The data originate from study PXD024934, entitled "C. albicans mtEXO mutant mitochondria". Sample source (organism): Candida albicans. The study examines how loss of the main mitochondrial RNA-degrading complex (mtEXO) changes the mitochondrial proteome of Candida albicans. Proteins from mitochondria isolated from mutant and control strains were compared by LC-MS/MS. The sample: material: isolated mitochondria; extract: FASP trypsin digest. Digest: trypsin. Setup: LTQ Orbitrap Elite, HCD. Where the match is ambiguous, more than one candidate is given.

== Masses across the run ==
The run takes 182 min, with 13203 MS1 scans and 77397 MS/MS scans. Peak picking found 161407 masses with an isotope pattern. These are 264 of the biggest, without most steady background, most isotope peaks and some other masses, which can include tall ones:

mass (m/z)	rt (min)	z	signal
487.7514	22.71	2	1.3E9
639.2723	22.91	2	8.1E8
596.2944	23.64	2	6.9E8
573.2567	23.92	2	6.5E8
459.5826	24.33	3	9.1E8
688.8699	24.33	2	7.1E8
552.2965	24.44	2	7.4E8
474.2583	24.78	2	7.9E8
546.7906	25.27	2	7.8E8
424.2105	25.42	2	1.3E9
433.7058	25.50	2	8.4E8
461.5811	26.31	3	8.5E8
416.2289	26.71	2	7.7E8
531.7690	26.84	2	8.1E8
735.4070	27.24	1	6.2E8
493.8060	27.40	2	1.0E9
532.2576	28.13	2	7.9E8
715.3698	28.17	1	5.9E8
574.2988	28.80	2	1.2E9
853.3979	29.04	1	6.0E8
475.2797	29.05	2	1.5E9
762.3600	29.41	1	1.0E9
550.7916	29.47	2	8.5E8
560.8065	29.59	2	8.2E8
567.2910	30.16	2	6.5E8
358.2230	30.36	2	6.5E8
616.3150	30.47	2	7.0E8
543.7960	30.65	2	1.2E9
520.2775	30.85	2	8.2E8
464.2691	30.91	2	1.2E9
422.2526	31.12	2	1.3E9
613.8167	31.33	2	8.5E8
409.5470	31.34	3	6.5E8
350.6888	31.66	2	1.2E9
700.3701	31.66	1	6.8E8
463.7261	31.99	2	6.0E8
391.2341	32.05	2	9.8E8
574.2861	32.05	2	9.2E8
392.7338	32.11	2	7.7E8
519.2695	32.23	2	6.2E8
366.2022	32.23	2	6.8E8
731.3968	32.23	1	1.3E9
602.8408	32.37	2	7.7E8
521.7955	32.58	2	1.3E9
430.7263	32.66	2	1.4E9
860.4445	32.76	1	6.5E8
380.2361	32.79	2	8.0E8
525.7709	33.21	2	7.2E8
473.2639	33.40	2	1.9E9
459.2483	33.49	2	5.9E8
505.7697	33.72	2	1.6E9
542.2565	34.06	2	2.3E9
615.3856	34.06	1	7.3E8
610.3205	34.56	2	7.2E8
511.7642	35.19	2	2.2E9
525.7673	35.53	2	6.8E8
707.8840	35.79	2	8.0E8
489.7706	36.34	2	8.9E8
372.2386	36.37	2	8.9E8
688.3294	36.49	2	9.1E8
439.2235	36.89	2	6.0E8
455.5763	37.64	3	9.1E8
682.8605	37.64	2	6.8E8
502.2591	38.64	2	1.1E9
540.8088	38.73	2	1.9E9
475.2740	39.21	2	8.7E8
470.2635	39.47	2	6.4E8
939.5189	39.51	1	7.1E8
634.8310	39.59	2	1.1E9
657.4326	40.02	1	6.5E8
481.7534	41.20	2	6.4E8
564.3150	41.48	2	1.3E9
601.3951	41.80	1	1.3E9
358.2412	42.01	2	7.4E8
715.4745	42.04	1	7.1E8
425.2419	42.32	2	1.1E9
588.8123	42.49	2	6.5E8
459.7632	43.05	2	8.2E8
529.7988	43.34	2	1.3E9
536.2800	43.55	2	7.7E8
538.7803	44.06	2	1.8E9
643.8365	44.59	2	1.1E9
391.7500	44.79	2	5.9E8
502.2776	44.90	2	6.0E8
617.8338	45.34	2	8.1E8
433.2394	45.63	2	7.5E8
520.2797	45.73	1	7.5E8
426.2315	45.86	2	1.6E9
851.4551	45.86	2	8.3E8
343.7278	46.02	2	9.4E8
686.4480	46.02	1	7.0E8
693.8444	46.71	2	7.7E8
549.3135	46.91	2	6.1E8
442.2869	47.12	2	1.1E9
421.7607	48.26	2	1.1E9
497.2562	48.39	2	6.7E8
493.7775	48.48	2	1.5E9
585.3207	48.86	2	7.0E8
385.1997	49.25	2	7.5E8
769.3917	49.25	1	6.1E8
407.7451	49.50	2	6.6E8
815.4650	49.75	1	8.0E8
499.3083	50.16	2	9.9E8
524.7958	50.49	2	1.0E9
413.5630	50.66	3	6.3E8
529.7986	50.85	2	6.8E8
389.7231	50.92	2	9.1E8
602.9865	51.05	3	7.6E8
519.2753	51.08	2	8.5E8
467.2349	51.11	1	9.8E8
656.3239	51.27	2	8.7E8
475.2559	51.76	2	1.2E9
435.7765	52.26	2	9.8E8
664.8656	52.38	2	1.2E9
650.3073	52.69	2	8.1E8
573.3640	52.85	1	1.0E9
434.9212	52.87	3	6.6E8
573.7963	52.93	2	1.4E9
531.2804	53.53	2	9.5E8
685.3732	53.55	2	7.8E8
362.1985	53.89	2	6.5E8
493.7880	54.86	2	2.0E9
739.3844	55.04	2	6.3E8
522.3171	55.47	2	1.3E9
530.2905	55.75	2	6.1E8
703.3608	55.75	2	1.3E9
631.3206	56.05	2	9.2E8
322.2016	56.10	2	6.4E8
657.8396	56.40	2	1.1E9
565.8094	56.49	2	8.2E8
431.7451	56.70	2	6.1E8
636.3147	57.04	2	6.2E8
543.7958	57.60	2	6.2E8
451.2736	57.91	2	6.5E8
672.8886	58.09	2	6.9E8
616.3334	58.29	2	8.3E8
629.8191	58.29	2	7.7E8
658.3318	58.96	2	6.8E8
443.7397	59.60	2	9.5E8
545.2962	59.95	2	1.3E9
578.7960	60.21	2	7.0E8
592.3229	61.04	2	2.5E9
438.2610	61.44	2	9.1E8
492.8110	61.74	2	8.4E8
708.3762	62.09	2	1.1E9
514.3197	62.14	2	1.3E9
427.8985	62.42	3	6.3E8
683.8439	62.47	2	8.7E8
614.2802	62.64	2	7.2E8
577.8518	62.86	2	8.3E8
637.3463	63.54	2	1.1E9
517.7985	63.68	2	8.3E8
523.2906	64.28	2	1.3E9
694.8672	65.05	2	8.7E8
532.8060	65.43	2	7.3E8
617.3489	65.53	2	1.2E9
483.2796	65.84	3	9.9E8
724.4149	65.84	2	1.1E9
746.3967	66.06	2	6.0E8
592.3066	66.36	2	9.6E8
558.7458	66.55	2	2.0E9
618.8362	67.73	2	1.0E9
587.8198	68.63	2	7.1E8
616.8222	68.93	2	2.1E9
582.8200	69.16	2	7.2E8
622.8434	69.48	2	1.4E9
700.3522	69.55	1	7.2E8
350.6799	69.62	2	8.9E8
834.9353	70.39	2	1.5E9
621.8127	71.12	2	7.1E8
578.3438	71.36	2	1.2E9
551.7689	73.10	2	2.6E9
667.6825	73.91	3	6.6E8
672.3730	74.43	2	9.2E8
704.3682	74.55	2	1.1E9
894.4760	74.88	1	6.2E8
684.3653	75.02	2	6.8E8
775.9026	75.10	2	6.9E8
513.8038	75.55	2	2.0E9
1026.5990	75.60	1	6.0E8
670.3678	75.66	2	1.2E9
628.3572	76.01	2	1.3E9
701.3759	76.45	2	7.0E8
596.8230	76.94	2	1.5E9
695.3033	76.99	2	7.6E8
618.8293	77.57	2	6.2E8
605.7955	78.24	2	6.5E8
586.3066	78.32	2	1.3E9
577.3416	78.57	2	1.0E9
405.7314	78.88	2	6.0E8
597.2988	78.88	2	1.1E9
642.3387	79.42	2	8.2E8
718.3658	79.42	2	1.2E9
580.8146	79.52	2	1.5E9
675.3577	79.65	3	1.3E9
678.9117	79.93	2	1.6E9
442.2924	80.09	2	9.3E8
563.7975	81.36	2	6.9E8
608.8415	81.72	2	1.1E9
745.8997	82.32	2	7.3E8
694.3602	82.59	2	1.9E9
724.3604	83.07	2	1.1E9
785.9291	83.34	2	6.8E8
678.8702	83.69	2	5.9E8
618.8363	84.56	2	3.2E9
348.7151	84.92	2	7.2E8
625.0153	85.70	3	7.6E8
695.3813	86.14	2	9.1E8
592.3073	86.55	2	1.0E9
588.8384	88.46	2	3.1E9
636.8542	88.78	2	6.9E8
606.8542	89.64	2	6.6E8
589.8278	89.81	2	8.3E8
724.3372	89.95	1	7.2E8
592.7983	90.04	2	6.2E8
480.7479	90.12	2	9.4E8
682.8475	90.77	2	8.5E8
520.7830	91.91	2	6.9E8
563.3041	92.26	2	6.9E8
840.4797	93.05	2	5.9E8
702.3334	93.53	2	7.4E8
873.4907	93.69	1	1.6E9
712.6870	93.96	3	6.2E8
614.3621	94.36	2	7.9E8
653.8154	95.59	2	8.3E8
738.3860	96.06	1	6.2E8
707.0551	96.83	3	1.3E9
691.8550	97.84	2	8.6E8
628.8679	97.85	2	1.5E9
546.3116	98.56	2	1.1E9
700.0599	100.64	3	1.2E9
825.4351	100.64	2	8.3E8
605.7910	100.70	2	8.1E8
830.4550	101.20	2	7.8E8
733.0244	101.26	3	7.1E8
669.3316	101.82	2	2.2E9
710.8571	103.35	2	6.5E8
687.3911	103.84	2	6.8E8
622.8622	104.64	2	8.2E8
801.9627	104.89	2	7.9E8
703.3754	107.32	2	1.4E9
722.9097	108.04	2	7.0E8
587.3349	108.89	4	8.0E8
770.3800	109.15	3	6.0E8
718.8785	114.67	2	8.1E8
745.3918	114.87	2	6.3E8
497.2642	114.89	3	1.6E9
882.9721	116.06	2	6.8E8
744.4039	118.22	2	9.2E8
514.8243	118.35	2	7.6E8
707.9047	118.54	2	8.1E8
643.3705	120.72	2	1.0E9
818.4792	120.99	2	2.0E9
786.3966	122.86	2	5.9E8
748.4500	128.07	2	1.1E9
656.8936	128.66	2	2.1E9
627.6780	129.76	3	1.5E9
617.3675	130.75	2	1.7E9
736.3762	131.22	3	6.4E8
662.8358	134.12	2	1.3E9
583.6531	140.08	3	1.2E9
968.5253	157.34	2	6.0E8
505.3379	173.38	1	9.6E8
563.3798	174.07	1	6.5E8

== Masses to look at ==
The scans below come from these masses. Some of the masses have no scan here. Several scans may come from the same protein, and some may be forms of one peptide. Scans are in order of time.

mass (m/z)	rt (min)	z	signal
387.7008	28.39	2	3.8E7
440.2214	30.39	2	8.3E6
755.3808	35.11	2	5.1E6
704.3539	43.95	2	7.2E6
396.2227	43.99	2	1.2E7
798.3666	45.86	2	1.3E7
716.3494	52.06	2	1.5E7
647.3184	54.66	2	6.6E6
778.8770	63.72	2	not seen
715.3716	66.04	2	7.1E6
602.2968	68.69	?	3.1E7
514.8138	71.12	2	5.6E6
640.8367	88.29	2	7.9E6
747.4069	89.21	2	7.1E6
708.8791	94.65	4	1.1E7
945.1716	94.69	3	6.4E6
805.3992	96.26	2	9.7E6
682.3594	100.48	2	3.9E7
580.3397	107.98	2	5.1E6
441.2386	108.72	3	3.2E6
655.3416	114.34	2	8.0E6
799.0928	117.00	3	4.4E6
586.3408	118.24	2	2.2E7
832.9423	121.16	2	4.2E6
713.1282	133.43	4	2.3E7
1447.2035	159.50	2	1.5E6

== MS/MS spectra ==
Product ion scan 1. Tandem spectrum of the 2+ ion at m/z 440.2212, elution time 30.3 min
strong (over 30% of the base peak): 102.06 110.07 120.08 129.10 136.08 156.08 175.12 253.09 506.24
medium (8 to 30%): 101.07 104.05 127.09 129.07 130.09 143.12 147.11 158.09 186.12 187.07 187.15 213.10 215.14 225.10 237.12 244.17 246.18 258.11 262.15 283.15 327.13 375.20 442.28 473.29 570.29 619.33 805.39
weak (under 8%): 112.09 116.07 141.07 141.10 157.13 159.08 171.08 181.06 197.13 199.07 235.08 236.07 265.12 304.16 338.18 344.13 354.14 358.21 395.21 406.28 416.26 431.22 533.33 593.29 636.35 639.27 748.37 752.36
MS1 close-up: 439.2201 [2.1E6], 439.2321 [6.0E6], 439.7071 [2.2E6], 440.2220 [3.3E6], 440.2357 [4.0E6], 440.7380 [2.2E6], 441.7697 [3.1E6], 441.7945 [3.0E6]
Annotation:
ion	m/z
H immonium	110.07
y1	156.08
b2	253.09
y2	213.10
a2	225.10
y4-H2O	395.21
b3	354.14
b2-H2O	235.08
Candidates:
1. DHTLSIGH: 95%

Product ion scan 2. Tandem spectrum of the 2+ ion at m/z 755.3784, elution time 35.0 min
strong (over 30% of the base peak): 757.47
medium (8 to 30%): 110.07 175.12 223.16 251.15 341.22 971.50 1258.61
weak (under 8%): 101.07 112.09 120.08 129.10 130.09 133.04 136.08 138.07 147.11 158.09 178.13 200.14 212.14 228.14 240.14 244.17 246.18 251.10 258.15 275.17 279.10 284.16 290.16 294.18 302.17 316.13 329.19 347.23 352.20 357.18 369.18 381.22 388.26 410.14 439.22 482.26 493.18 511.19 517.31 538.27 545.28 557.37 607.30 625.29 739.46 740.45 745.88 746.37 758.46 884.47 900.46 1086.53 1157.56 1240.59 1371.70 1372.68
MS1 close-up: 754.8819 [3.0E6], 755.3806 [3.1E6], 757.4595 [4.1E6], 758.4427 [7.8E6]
Annotation:
ion	m/z
b2	251.15
H immonium	110.07
a2	223.16
y11	1258.61
y1	175.12
y8	971.50
y10	1157.56
y7	884.47
y12	1371.70
precursor-NH3++	746.37
precursor-H2O++	745.88
y4	545.28
Q immonium	101.07
y9	1086.53
y1-NH3	158.09
b3	352.20
b6	625.29
b5	538.27
R-NH3 immonium	112.09
Candidates:
1. HLTADSPLEQNQR with an M+1 precursor: 99%

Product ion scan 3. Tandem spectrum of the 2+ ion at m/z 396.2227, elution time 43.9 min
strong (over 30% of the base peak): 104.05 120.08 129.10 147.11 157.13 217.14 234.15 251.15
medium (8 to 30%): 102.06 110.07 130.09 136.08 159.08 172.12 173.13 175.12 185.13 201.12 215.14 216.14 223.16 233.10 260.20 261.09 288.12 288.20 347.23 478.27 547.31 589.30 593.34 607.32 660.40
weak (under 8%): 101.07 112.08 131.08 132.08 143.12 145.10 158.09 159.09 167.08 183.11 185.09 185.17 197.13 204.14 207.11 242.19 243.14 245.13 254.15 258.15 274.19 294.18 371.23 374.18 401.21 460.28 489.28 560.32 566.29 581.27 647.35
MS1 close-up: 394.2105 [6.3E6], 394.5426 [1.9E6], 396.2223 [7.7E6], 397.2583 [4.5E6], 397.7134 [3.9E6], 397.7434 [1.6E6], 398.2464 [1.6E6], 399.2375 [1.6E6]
Annotation:
ion	m/z
a2	157.13
y1-H2O	129.10
y2	234.15
y1	147.11
M immonium	104.05
y5	607.32
y1-NH3	130.09
y3	347.23
b2	185.13
y5-H2O	589.30
y4	478.27
y2-H2O	216.14
E immonium	102.06
IEM internal	374.18
Candidates:
1. AIEMLSK: 90%

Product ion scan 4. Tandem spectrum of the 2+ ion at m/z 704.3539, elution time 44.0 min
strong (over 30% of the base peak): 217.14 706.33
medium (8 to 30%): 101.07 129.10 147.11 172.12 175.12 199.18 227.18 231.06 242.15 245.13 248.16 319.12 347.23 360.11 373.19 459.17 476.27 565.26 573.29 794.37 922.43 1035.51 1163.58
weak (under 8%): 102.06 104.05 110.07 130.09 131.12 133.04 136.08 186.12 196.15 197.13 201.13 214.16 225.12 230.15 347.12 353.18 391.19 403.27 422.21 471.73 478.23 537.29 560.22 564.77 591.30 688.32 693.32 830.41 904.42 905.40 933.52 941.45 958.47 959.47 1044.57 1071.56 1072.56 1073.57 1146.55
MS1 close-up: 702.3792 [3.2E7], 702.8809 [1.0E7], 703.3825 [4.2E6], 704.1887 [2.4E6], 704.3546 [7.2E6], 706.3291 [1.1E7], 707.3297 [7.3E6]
Annotation:
ion	m/z
a2	217.14
y8	922.43
Q immonium	101.07
b3	373.19
y9	1035.51
y7	794.37
y10	1163.58
b2	245.13
y1	175.12
y5	565.26
y10-H2O++	573.29
y6	693.32
M immonium	104.05
y8-NH3	905.40
y10-NH3	1146.55
y4	478.23
y8-H2O	904.42
E immonium	102.06
y3	391.19
Candidates:
1. MIQIQTQSSSER: 99%

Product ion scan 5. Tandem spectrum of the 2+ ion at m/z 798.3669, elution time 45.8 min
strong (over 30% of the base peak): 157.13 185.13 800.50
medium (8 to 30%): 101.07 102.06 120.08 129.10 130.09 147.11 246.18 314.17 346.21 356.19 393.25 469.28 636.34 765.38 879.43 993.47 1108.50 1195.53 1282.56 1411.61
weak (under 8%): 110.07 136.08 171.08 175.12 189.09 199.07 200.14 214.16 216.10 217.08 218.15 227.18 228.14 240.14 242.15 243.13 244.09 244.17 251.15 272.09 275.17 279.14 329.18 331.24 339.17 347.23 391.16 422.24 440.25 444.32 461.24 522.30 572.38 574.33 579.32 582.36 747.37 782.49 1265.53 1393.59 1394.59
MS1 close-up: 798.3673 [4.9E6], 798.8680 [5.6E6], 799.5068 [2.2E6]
Annotation:
ion	m/z
a2	157.13
b2	185.13
y1	147.11
y6	636.34
y12	1282.56
y13	1411.61
y11	1195.53
y1-H2O	129.10
y9	993.47
y10	1108.50
y3	393.25
y7	765.38
y1-NH3	130.09
y8	879.43
y2	246.18
F immonium	120.08
b3	314.17
E immonium	102.06
ES internal	217.08
y5	579.32
y13-H2O isotope	1394.59
y13-H2O	1393.59
NE-CO internal	216.10
ES-H2O internal	199.07
NE internal	244.09
ES-CO internal	189.09
IE internal	243.13
y12-NH3	1265.53
GGEF internal	391.16
y4	522.30
y7-H2O	747.37
Candidates:
1. AIESSDNNEGGEFVK: 99%

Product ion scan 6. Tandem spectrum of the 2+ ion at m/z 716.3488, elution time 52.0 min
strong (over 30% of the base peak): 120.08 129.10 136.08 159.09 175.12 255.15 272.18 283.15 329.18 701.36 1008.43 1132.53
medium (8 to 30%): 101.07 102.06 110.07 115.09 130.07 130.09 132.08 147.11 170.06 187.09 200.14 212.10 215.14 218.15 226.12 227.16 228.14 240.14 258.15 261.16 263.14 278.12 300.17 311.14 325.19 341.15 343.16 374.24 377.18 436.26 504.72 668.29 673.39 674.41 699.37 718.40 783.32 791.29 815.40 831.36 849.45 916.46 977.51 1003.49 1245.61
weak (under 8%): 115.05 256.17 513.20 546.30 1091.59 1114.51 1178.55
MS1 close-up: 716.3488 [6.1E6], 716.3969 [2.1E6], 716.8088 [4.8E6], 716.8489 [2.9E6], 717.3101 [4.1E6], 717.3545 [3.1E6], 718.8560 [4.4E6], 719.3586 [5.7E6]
Annotation:
ion	m/z
a2	272.18
y10	1132.53
y6	701.36
W immonium	159.09
y1	175.12
y9	1003.49
y3	377.18
y7	815.40
b2	300.17
y8	916.46
PQV internal	325.19
E immonium	102.06
Q immonium	101.07
y11	1245.61
y10-H2O	1114.51
Candidates:
1. WIESTNPQVSDR: 99%

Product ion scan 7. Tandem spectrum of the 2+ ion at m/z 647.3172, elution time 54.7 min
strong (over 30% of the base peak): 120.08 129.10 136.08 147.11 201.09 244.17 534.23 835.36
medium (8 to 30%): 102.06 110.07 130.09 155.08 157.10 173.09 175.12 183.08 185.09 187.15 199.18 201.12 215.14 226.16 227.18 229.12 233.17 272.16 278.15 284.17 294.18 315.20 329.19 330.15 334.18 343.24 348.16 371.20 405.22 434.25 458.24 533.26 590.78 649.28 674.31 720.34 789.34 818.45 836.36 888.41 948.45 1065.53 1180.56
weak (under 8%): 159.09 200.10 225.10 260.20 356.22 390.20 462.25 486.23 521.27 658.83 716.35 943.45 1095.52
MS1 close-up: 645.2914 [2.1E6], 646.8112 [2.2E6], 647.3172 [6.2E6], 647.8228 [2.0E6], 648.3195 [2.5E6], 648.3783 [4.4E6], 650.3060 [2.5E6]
Annotation:
ion	m/z
y1-H2O	129.10
y1	147.11
y1-NH3	130.09
y7	818.45
y3	434.25
y8-H2O++	458.24
y4	521.27
W immonium	159.09
Candidates:
1. SGTNDPSLSTWK with an M+1 precursor: 60%

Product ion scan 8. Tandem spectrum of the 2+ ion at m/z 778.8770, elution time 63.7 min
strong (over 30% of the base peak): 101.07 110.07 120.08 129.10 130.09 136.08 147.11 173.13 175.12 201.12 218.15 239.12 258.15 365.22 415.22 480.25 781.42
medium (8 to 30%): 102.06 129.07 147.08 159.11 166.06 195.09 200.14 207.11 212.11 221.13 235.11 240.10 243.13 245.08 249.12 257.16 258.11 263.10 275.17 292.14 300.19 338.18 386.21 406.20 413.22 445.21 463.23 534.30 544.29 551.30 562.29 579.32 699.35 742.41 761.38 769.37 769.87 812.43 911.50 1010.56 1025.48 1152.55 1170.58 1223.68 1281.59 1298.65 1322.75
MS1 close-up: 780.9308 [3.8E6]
Annotation:
ion	m/z
y1-H2O	129.10
y1	147.11
b2-H2O	239.12
y1-NH3	130.09
y2-H2O	258.15
a1	101.07
b2-NH3	240.10
precursor-H2O++	769.87
b10	1281.59
E immonium	102.06
b6	769.37
b8	1025.48
y3-H2O	386.21
Candidates:
1. QQQQQQQQQQEK: 65%

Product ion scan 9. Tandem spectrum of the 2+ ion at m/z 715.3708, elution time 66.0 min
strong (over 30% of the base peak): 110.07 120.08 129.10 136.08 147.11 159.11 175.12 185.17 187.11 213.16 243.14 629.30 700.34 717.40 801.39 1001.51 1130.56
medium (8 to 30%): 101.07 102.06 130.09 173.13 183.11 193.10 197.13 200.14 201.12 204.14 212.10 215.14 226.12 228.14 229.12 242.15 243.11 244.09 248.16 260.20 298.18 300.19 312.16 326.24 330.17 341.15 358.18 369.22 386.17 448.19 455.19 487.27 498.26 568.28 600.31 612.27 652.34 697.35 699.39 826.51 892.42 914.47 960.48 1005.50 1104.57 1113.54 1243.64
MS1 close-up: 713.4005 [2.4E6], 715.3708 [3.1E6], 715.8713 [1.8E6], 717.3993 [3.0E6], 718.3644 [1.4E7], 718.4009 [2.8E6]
Annotation:
ion	m/z
y7	801.39
y5	629.30
b2	187.11
y9	1001.51
a2	159.11
y6	700.34
y1	175.12
y10	1130.56
y8	914.47
LES internal	330.17
LES-H2O internal	312.16
b3	300.19
y5-NH3	612.27
E immonium	102.06
y11	1243.64
PNNE internal	455.19
b5-H2O	498.26
Candidates:
1. SVLESITAPNNER: 99%
Probably mixed in: VLLVLNNTTNSNK (2+, m/z 715.41): y1 147.11, b2 213.16, b3 326.24, y8 892.42, y9 1005.50, y10 1104.57

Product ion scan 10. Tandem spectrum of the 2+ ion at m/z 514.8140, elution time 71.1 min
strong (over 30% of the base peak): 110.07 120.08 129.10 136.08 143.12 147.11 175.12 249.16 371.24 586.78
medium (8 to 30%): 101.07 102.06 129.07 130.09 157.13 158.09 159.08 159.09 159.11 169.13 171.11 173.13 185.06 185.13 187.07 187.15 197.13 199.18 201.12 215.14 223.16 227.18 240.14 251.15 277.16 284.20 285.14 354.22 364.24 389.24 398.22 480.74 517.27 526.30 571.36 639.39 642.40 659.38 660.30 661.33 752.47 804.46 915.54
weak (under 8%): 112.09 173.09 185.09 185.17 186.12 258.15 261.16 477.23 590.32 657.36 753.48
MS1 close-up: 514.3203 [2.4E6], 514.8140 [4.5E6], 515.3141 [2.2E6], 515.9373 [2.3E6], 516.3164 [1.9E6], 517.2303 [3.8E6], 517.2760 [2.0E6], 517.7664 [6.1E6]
Annotation:
ion	m/z
Y immonium	136.08
H immonium	110.07
a2	249.16
y1-H2O	129.10
y1	147.11
E immonium	102.06
ILH internal	364.24
y1-NH3	130.09
b2	277.16
y6	752.47
y4	526.30
y5	639.39
y3	389.24
y7	915.54
y2-H2O	258.15
Candidates:
1. LYILHLEK: 99%

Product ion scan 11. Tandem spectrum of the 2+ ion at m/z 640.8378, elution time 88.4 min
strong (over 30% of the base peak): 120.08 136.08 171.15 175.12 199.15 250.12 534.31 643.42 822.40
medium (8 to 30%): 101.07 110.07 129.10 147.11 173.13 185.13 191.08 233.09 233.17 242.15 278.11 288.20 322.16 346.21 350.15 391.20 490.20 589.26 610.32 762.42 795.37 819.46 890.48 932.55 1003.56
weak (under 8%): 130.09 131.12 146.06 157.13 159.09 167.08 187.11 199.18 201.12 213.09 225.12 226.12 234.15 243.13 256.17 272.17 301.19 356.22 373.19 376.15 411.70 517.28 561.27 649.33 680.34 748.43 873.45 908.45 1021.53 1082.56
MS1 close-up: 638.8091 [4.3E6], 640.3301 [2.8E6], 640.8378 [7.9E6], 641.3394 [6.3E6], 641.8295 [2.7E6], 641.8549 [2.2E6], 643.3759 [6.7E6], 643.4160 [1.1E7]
Annotation:
ion	m/z
y4	534.31
Y immonium	136.08
a2	250.12
y1	175.12
b2	278.11
y7	890.48
y8	1003.56
b3	391.20
y6	762.42
Q immonium	101.07
y5	649.33
y4-NH3	517.28
b3-H2O	373.19
y7-NH3	873.45
DPY internal	376.15
Candidates:
1. NYIQLDPYVR: 99%
Probably mixed in: VVFIPDYNVSK (2+, m/z 640.85): y1 147.11, b2 199.15, y2 234.15, b3 346.21, y5 610.32, y7 822.40, y9 1082.56

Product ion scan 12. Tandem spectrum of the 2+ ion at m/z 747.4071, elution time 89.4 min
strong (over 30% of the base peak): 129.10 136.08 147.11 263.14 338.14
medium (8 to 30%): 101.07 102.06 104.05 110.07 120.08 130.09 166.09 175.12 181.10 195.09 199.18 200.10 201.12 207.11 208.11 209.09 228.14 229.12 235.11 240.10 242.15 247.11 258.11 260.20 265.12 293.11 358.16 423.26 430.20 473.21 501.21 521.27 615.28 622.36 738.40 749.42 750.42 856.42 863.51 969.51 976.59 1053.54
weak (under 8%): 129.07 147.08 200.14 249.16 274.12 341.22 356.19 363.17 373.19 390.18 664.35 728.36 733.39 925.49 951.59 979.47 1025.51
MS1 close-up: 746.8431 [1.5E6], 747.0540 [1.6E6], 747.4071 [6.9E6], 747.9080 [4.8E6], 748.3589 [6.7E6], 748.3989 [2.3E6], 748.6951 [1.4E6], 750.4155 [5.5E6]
Annotation:
ion	m/z
Y immonium	136.08
b3-NH3	338.14
y1-H2O	129.10
y1	147.11
y7	863.51
a1	101.07
E immonium	102.06
precursor-H2O++	738.40
y1-NH3	130.09
y2	260.20
b2-H2O	208.11
y6	750.42
b2-NH3	209.09
b9-H2O	1053.54
b4-NH3	501.21
y3	423.26
y5	622.36
y8	976.59
y6-NH3	733.39
b8-H2O	925.49
AQY internal	363.17
Candidates:
1. QPEYIIQAQYLK: 99%

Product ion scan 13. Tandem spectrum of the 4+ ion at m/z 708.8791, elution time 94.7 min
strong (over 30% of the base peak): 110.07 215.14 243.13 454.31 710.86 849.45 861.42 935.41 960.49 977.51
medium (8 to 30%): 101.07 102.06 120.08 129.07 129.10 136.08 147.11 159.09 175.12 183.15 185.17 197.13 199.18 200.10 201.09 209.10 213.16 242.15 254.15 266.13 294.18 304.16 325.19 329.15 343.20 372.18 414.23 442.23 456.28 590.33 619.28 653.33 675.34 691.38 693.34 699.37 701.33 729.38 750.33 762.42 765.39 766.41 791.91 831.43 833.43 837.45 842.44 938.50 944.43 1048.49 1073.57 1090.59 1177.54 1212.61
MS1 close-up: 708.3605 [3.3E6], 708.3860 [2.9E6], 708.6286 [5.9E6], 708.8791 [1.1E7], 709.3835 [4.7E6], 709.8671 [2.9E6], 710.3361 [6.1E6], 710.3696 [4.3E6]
Annotation:
ion	m/z
H immonium	110.07
Q immonium	101.07
y1-H2O	129.10
y9	938.50
Y immonium	136.08
y1	147.11
b2	266.13
y6	653.33
y7	766.41
b13++	699.37
b16-H2O++	833.43
b15++	791.91
b16++	842.44
y8	837.45
Candidates:
1. HQATINTPIHVNAGQTPITALSQYGAK with an M+1 precursor: 85%

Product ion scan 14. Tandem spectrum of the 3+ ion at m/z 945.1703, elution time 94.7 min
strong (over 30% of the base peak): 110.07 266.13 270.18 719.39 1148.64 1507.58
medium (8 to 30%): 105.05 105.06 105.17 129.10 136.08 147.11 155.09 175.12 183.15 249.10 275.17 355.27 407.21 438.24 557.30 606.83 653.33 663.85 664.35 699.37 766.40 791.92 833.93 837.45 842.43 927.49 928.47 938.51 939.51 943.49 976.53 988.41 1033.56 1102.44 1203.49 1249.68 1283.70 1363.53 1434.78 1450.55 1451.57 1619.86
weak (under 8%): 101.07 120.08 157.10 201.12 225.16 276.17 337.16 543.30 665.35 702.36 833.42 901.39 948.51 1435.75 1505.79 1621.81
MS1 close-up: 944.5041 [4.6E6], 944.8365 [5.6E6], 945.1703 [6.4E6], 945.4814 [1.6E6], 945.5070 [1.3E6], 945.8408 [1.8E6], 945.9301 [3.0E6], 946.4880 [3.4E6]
Annotation:
ion	m/z
H immonium	110.07
b2	266.13
y11	1148.64
b10++	557.30
b2-NH3	249.10
y18++	928.47
y6	653.33
b9	976.53
b7	766.40
y1-H2O	129.10
y12	1249.68
y9 isotope	939.51
y9	938.51
y1	147.11
y25++	1283.70
b12++	663.85
b12++ isotope	664.35
b16++	842.43
y3	275.17
y4	438.24
b15++	791.92
b11++	606.83
y16	1619.86
Y immonium	136.08
b16-NH3++	833.93
b13++	699.37
y14	1434.78
y8	837.45
b20++	1033.56
b3	337.16
Q immonium	101.07
b16-H2O++	833.42
b6	665.35
y15	1505.79
y2-NH3	201.12
Candidates:
1. HQATINTPIHVNAGQTPITALSQYGAK with an M+2 precursor: 99%

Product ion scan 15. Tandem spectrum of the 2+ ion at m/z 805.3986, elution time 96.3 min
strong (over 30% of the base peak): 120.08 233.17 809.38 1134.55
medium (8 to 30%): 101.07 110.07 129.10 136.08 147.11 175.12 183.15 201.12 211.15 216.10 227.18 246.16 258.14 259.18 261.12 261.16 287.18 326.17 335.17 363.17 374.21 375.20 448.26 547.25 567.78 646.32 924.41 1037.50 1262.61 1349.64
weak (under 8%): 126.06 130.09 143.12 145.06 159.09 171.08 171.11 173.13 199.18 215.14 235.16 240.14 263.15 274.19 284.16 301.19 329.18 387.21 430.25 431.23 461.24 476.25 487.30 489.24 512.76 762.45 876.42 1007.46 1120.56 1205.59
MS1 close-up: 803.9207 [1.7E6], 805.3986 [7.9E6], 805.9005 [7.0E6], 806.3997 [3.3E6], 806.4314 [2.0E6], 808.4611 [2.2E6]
Annotation:
ion	m/z
y10	1134.55
F immonium	120.08
a2	233.17
y7	809.38
y13	1349.64
y8	924.41
PI-CO internal	183.15
b2	261.16
y1	175.12
SGA internal	216.10
Y immonium	136.08
y5	547.25
y3	375.20
y10++	567.78
PI internal	211.15
y2	246.16
PID internal	326.17
a5	448.26
y12	1262.61
y6	646.32
LS internal	201.12
y9	1037.50
LSG internal	258.14
SG internal	145.06
LS-CO internal	173.13
LSGA internal	329.18
b5	476.25
LSG-H2O internal	240.14
PIDY internal	489.24
y11	1205.59
b4-H2O	387.21
Candidates:
1. FLSGAPIDYVGDEAR: 99%

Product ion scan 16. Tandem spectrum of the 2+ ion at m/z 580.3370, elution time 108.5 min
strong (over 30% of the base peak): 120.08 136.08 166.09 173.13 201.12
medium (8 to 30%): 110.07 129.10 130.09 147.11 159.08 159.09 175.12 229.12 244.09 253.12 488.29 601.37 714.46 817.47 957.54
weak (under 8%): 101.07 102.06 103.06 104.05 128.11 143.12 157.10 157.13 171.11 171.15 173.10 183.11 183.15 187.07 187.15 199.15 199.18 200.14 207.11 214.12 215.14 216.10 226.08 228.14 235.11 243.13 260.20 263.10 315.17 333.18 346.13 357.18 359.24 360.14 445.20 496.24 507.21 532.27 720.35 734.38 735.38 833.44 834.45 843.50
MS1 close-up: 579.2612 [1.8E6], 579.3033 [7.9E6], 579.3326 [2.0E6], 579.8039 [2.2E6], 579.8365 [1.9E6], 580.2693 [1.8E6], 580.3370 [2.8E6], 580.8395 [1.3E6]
Annotation:
ion	m/z
a2	173.13
b2	201.12
y8	957.54
y1	175.12
y5	601.37
y6	714.46
y4	488.29
E immonium	102.06
y7	843.50
y3	359.24
INE internal	357.18
b2-H2O	183.11
b3	315.17
Candidates:
1. SINELIELAR with an M+2 precursor: 99%

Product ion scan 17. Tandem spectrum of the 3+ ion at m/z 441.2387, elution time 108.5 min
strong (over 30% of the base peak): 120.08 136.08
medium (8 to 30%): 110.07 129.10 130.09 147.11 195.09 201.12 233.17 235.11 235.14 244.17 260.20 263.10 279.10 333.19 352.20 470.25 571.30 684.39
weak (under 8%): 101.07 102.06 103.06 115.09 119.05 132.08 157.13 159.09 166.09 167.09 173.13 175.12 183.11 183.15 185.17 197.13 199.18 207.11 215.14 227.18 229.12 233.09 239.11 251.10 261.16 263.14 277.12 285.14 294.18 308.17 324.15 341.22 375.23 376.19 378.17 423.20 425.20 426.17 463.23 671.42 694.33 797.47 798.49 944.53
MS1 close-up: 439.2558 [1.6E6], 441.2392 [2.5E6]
Annotation:
ion	m/z
Y immonium	136.08
F immonium	120.08
DF-CO internal	235.11
y1	147.11
H immonium	110.07
y1-H2O	129.10
a2	235.14
y5	684.39
y2	333.19
y1-NH3	130.09
YD internal	279.10
y4	571.30
FI-CO internal	233.17
DF internal	263.10
y3	470.25
LTH internal	352.20
HW internal	324.15
IL-CO internal	199.18
YD-CO internal	251.10
TH internal	239.11
W immonium	159.09
b3	378.17
y6	797.47
IL internal	227.18
LT-H2O internal	197.13
YDF internal	426.17
FI internal	261.16
y7	944.53
b2	263.14
THW internal	425.20
LT internal	215.14
DFI internal	376.19
Candidates:
1. VYDFILTHWK: 99%

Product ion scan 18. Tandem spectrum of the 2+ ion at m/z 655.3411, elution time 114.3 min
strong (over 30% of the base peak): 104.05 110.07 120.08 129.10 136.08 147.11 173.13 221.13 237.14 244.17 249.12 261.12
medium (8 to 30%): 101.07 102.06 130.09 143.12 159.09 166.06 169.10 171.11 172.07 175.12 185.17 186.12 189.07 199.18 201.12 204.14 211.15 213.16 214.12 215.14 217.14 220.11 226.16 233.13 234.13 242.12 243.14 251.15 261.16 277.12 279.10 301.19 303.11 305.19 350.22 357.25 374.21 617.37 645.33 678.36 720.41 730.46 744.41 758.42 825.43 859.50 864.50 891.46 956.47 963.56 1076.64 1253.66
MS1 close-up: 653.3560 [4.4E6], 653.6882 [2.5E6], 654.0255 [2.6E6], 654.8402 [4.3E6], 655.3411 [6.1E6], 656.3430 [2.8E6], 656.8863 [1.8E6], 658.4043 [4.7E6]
Annotation:
ion	m/z
F immonium	120.08
y2	244.17
Y immonium	136.08
y1-H2O	129.10
M immonium	104.05
y1	147.11
b3	303.11
LPY internal	374.21
y5	617.37
y1-NH3	130.09
y2-H2O	226.16
b2	189.07
y3	357.25
E immonium	102.06
y6	730.46
y7	859.50
Candidates:
1. MGNFELPYIPK with an M+1 precursor: 99%

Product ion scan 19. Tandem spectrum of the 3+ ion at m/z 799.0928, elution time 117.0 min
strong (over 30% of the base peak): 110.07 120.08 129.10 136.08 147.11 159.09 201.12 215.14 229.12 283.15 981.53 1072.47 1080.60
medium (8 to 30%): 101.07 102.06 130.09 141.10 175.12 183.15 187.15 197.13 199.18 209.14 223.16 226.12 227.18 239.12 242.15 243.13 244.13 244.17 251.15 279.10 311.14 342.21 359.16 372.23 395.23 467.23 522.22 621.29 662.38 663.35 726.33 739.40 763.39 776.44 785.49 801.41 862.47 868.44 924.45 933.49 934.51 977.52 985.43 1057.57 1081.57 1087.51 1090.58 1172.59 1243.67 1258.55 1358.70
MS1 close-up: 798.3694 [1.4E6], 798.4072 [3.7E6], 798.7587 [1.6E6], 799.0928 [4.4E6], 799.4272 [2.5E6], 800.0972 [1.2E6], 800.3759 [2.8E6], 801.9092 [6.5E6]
Annotation:
ion	m/z
y1-H2O	129.10
H immonium	110.07
y1	147.11
b6	663.35
y1-NH3	130.09
b7	776.44
Q immonium	101.07
y6	662.38
b4	467.23
b15-H2O++	801.41
E immonium	102.06
y10	1090.58
b2	239.12
Candidates:
1. THLDPVIQSALENNSISSELVK with an M+1 precursor: 85%

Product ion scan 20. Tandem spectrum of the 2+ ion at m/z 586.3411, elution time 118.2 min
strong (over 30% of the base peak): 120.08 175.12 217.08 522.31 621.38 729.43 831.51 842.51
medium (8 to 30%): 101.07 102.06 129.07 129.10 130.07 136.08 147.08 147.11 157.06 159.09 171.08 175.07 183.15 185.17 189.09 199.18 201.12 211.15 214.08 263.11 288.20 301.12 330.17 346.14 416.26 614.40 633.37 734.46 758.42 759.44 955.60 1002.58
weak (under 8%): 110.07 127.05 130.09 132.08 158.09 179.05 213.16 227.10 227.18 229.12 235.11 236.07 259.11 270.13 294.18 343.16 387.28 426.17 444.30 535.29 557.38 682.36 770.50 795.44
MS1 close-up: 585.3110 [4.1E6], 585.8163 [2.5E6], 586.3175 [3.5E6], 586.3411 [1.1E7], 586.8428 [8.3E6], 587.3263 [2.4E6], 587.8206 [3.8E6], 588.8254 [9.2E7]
Annotation:
ion	m/z
y6	729.43
b2	217.08
y1	175.12
y7	842.51
y5	614.40
b3	330.17
a2	189.09
y8	955.60
y2	288.20
IDN internal	343.16
y3	387.28
y1-NH3	158.09
Candidates:
1. TDLIDNLVLR: 99%

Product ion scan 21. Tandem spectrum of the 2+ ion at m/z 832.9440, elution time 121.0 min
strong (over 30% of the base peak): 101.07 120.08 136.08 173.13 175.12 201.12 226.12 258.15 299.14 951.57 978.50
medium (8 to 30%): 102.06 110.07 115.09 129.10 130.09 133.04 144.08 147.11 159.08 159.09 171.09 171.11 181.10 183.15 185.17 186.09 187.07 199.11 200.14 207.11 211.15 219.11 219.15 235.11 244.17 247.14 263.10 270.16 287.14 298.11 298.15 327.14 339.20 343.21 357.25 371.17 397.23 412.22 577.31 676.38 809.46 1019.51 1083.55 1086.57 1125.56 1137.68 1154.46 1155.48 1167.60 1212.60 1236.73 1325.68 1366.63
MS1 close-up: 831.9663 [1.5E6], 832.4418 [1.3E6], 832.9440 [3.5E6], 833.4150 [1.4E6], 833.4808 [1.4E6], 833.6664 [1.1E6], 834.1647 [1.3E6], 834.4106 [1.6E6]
Annotation:
ion	m/z
F immonium	120.08
Q immonium	101.07
y9	978.50
y1	147.11
b3	339.20
y1-H2O	129.10
a2	183.15
E immonium	102.06
y11	1212.60
y1-NH3	130.09
b2	211.15
y10	1125.56
y12	1325.68
Candidates:
1. LPQLSFPSVENASFK with an M+1 precursor: 90%

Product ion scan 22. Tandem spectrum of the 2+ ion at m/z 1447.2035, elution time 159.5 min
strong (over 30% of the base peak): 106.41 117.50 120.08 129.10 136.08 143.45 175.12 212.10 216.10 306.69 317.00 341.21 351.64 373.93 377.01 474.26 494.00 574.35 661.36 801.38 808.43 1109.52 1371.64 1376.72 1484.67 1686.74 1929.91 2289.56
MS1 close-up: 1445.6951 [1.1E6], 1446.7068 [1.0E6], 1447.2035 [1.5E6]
Annotation: no ion series assigned
Candidates: no peptide assigned

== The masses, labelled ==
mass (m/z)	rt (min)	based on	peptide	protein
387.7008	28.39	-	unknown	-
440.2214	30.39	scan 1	DHTLSIGH	CRAL-TRIO domain-containing protein (A0A1D8PQ60)
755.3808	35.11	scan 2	HLTADSPLEQNQR with an M+1 precursor	CRAL-TRIO domain-containing protein (A0A1D8PQ60)
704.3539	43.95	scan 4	MIQIQTQSSSER	CRAL-TRIO domain-containing protein (A0A1D8PQ60)
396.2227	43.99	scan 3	AIEMLSK	CRAL-TRIO domain-containing protein (A0A1D8PQ60)
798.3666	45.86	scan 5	AIESSDNNEGGEFVK	FGR44
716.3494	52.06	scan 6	WIESTNPQVSDR	CRAL-TRIO domain-containing protein (A0A1D8PQ60)
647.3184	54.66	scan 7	SGTNDPSLSTWK with an M+1 precursor (uncertain)	GCR3, if the peptide is right
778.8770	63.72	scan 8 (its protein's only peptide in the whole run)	QQQQQQQQQQEK (uncertain)	FHA domain-containing protein (A0A1D8PD53), if the peptide is right (rests on one peptide)
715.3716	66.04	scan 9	SVLESITAPNNER	GCR3
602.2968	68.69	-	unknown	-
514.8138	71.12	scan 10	LYILHLEK	FGR44
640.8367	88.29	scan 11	NYIQLDPYVR	CRAL-TRIO domain-containing protein (A0A1D8PQ60)
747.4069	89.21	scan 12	QPEYIIQAQYLK	FGR44
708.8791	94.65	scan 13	HQATINTPIHVNAGQTPITALSQYGAK with an M+1 precursor	CRAL-TRIO domain-containing protein (A0A1D8PQ60)
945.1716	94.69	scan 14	HQATINTPIHVNAGQTPITALSQYGAK with an M+2 precursor	CRAL-TRIO domain-containing protein (A0A1D8PQ60)
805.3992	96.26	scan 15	FLSGAPIDYVGDEAR	GCR3
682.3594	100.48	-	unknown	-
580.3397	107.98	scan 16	SINELIELAR with an M+2 precursor	GCR3
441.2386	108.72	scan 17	VYDFILTHWK	GCR3
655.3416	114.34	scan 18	MGNFELPYIPK with an M+1 precursor	GCR3
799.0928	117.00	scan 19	THLDPVIQSALENNSISSELVK with an M+1 precursor	GCR3
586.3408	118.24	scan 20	TDLIDNLVLR	CRAL-TRIO domain-containing protein (A0A1D8PQ60)
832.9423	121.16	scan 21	LPQLSFPSVENASFK with an M+1 precursor	GCR3
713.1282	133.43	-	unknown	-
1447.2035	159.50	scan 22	unknown	-

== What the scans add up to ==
- Scans 1, 2, 3, 4, 6, 11, 13, 14 and 20: 8 peptides of CRAL-TRIO domain-containing protein (CAALFM_C603470WA, A0A1D8PQ60). These scans cover residues 125-136, 275-301, 313-322, 334-340, 400-412, 571-582, 597-606 and 614-621 of its 621 residues.
- Scans 5, 10 and 12: 3 peptides of Fgr44p (FGR44, Q5AND6). These scans cover residues 35-42, 58-69 and 112-126 of its 410 residues.
- Scans 9, 15, 16, 17, 18, 19 and 21: 7 peptides of Nuclear cap-binding protein complex subunit 1 (GCR3, A0A1D8PEB4). These scans cover residues 215-224, 243-253, 281-302, 305-319, 635-644, 655-667 and 701-715 of its 886 residues. Scan 7 may belong here too.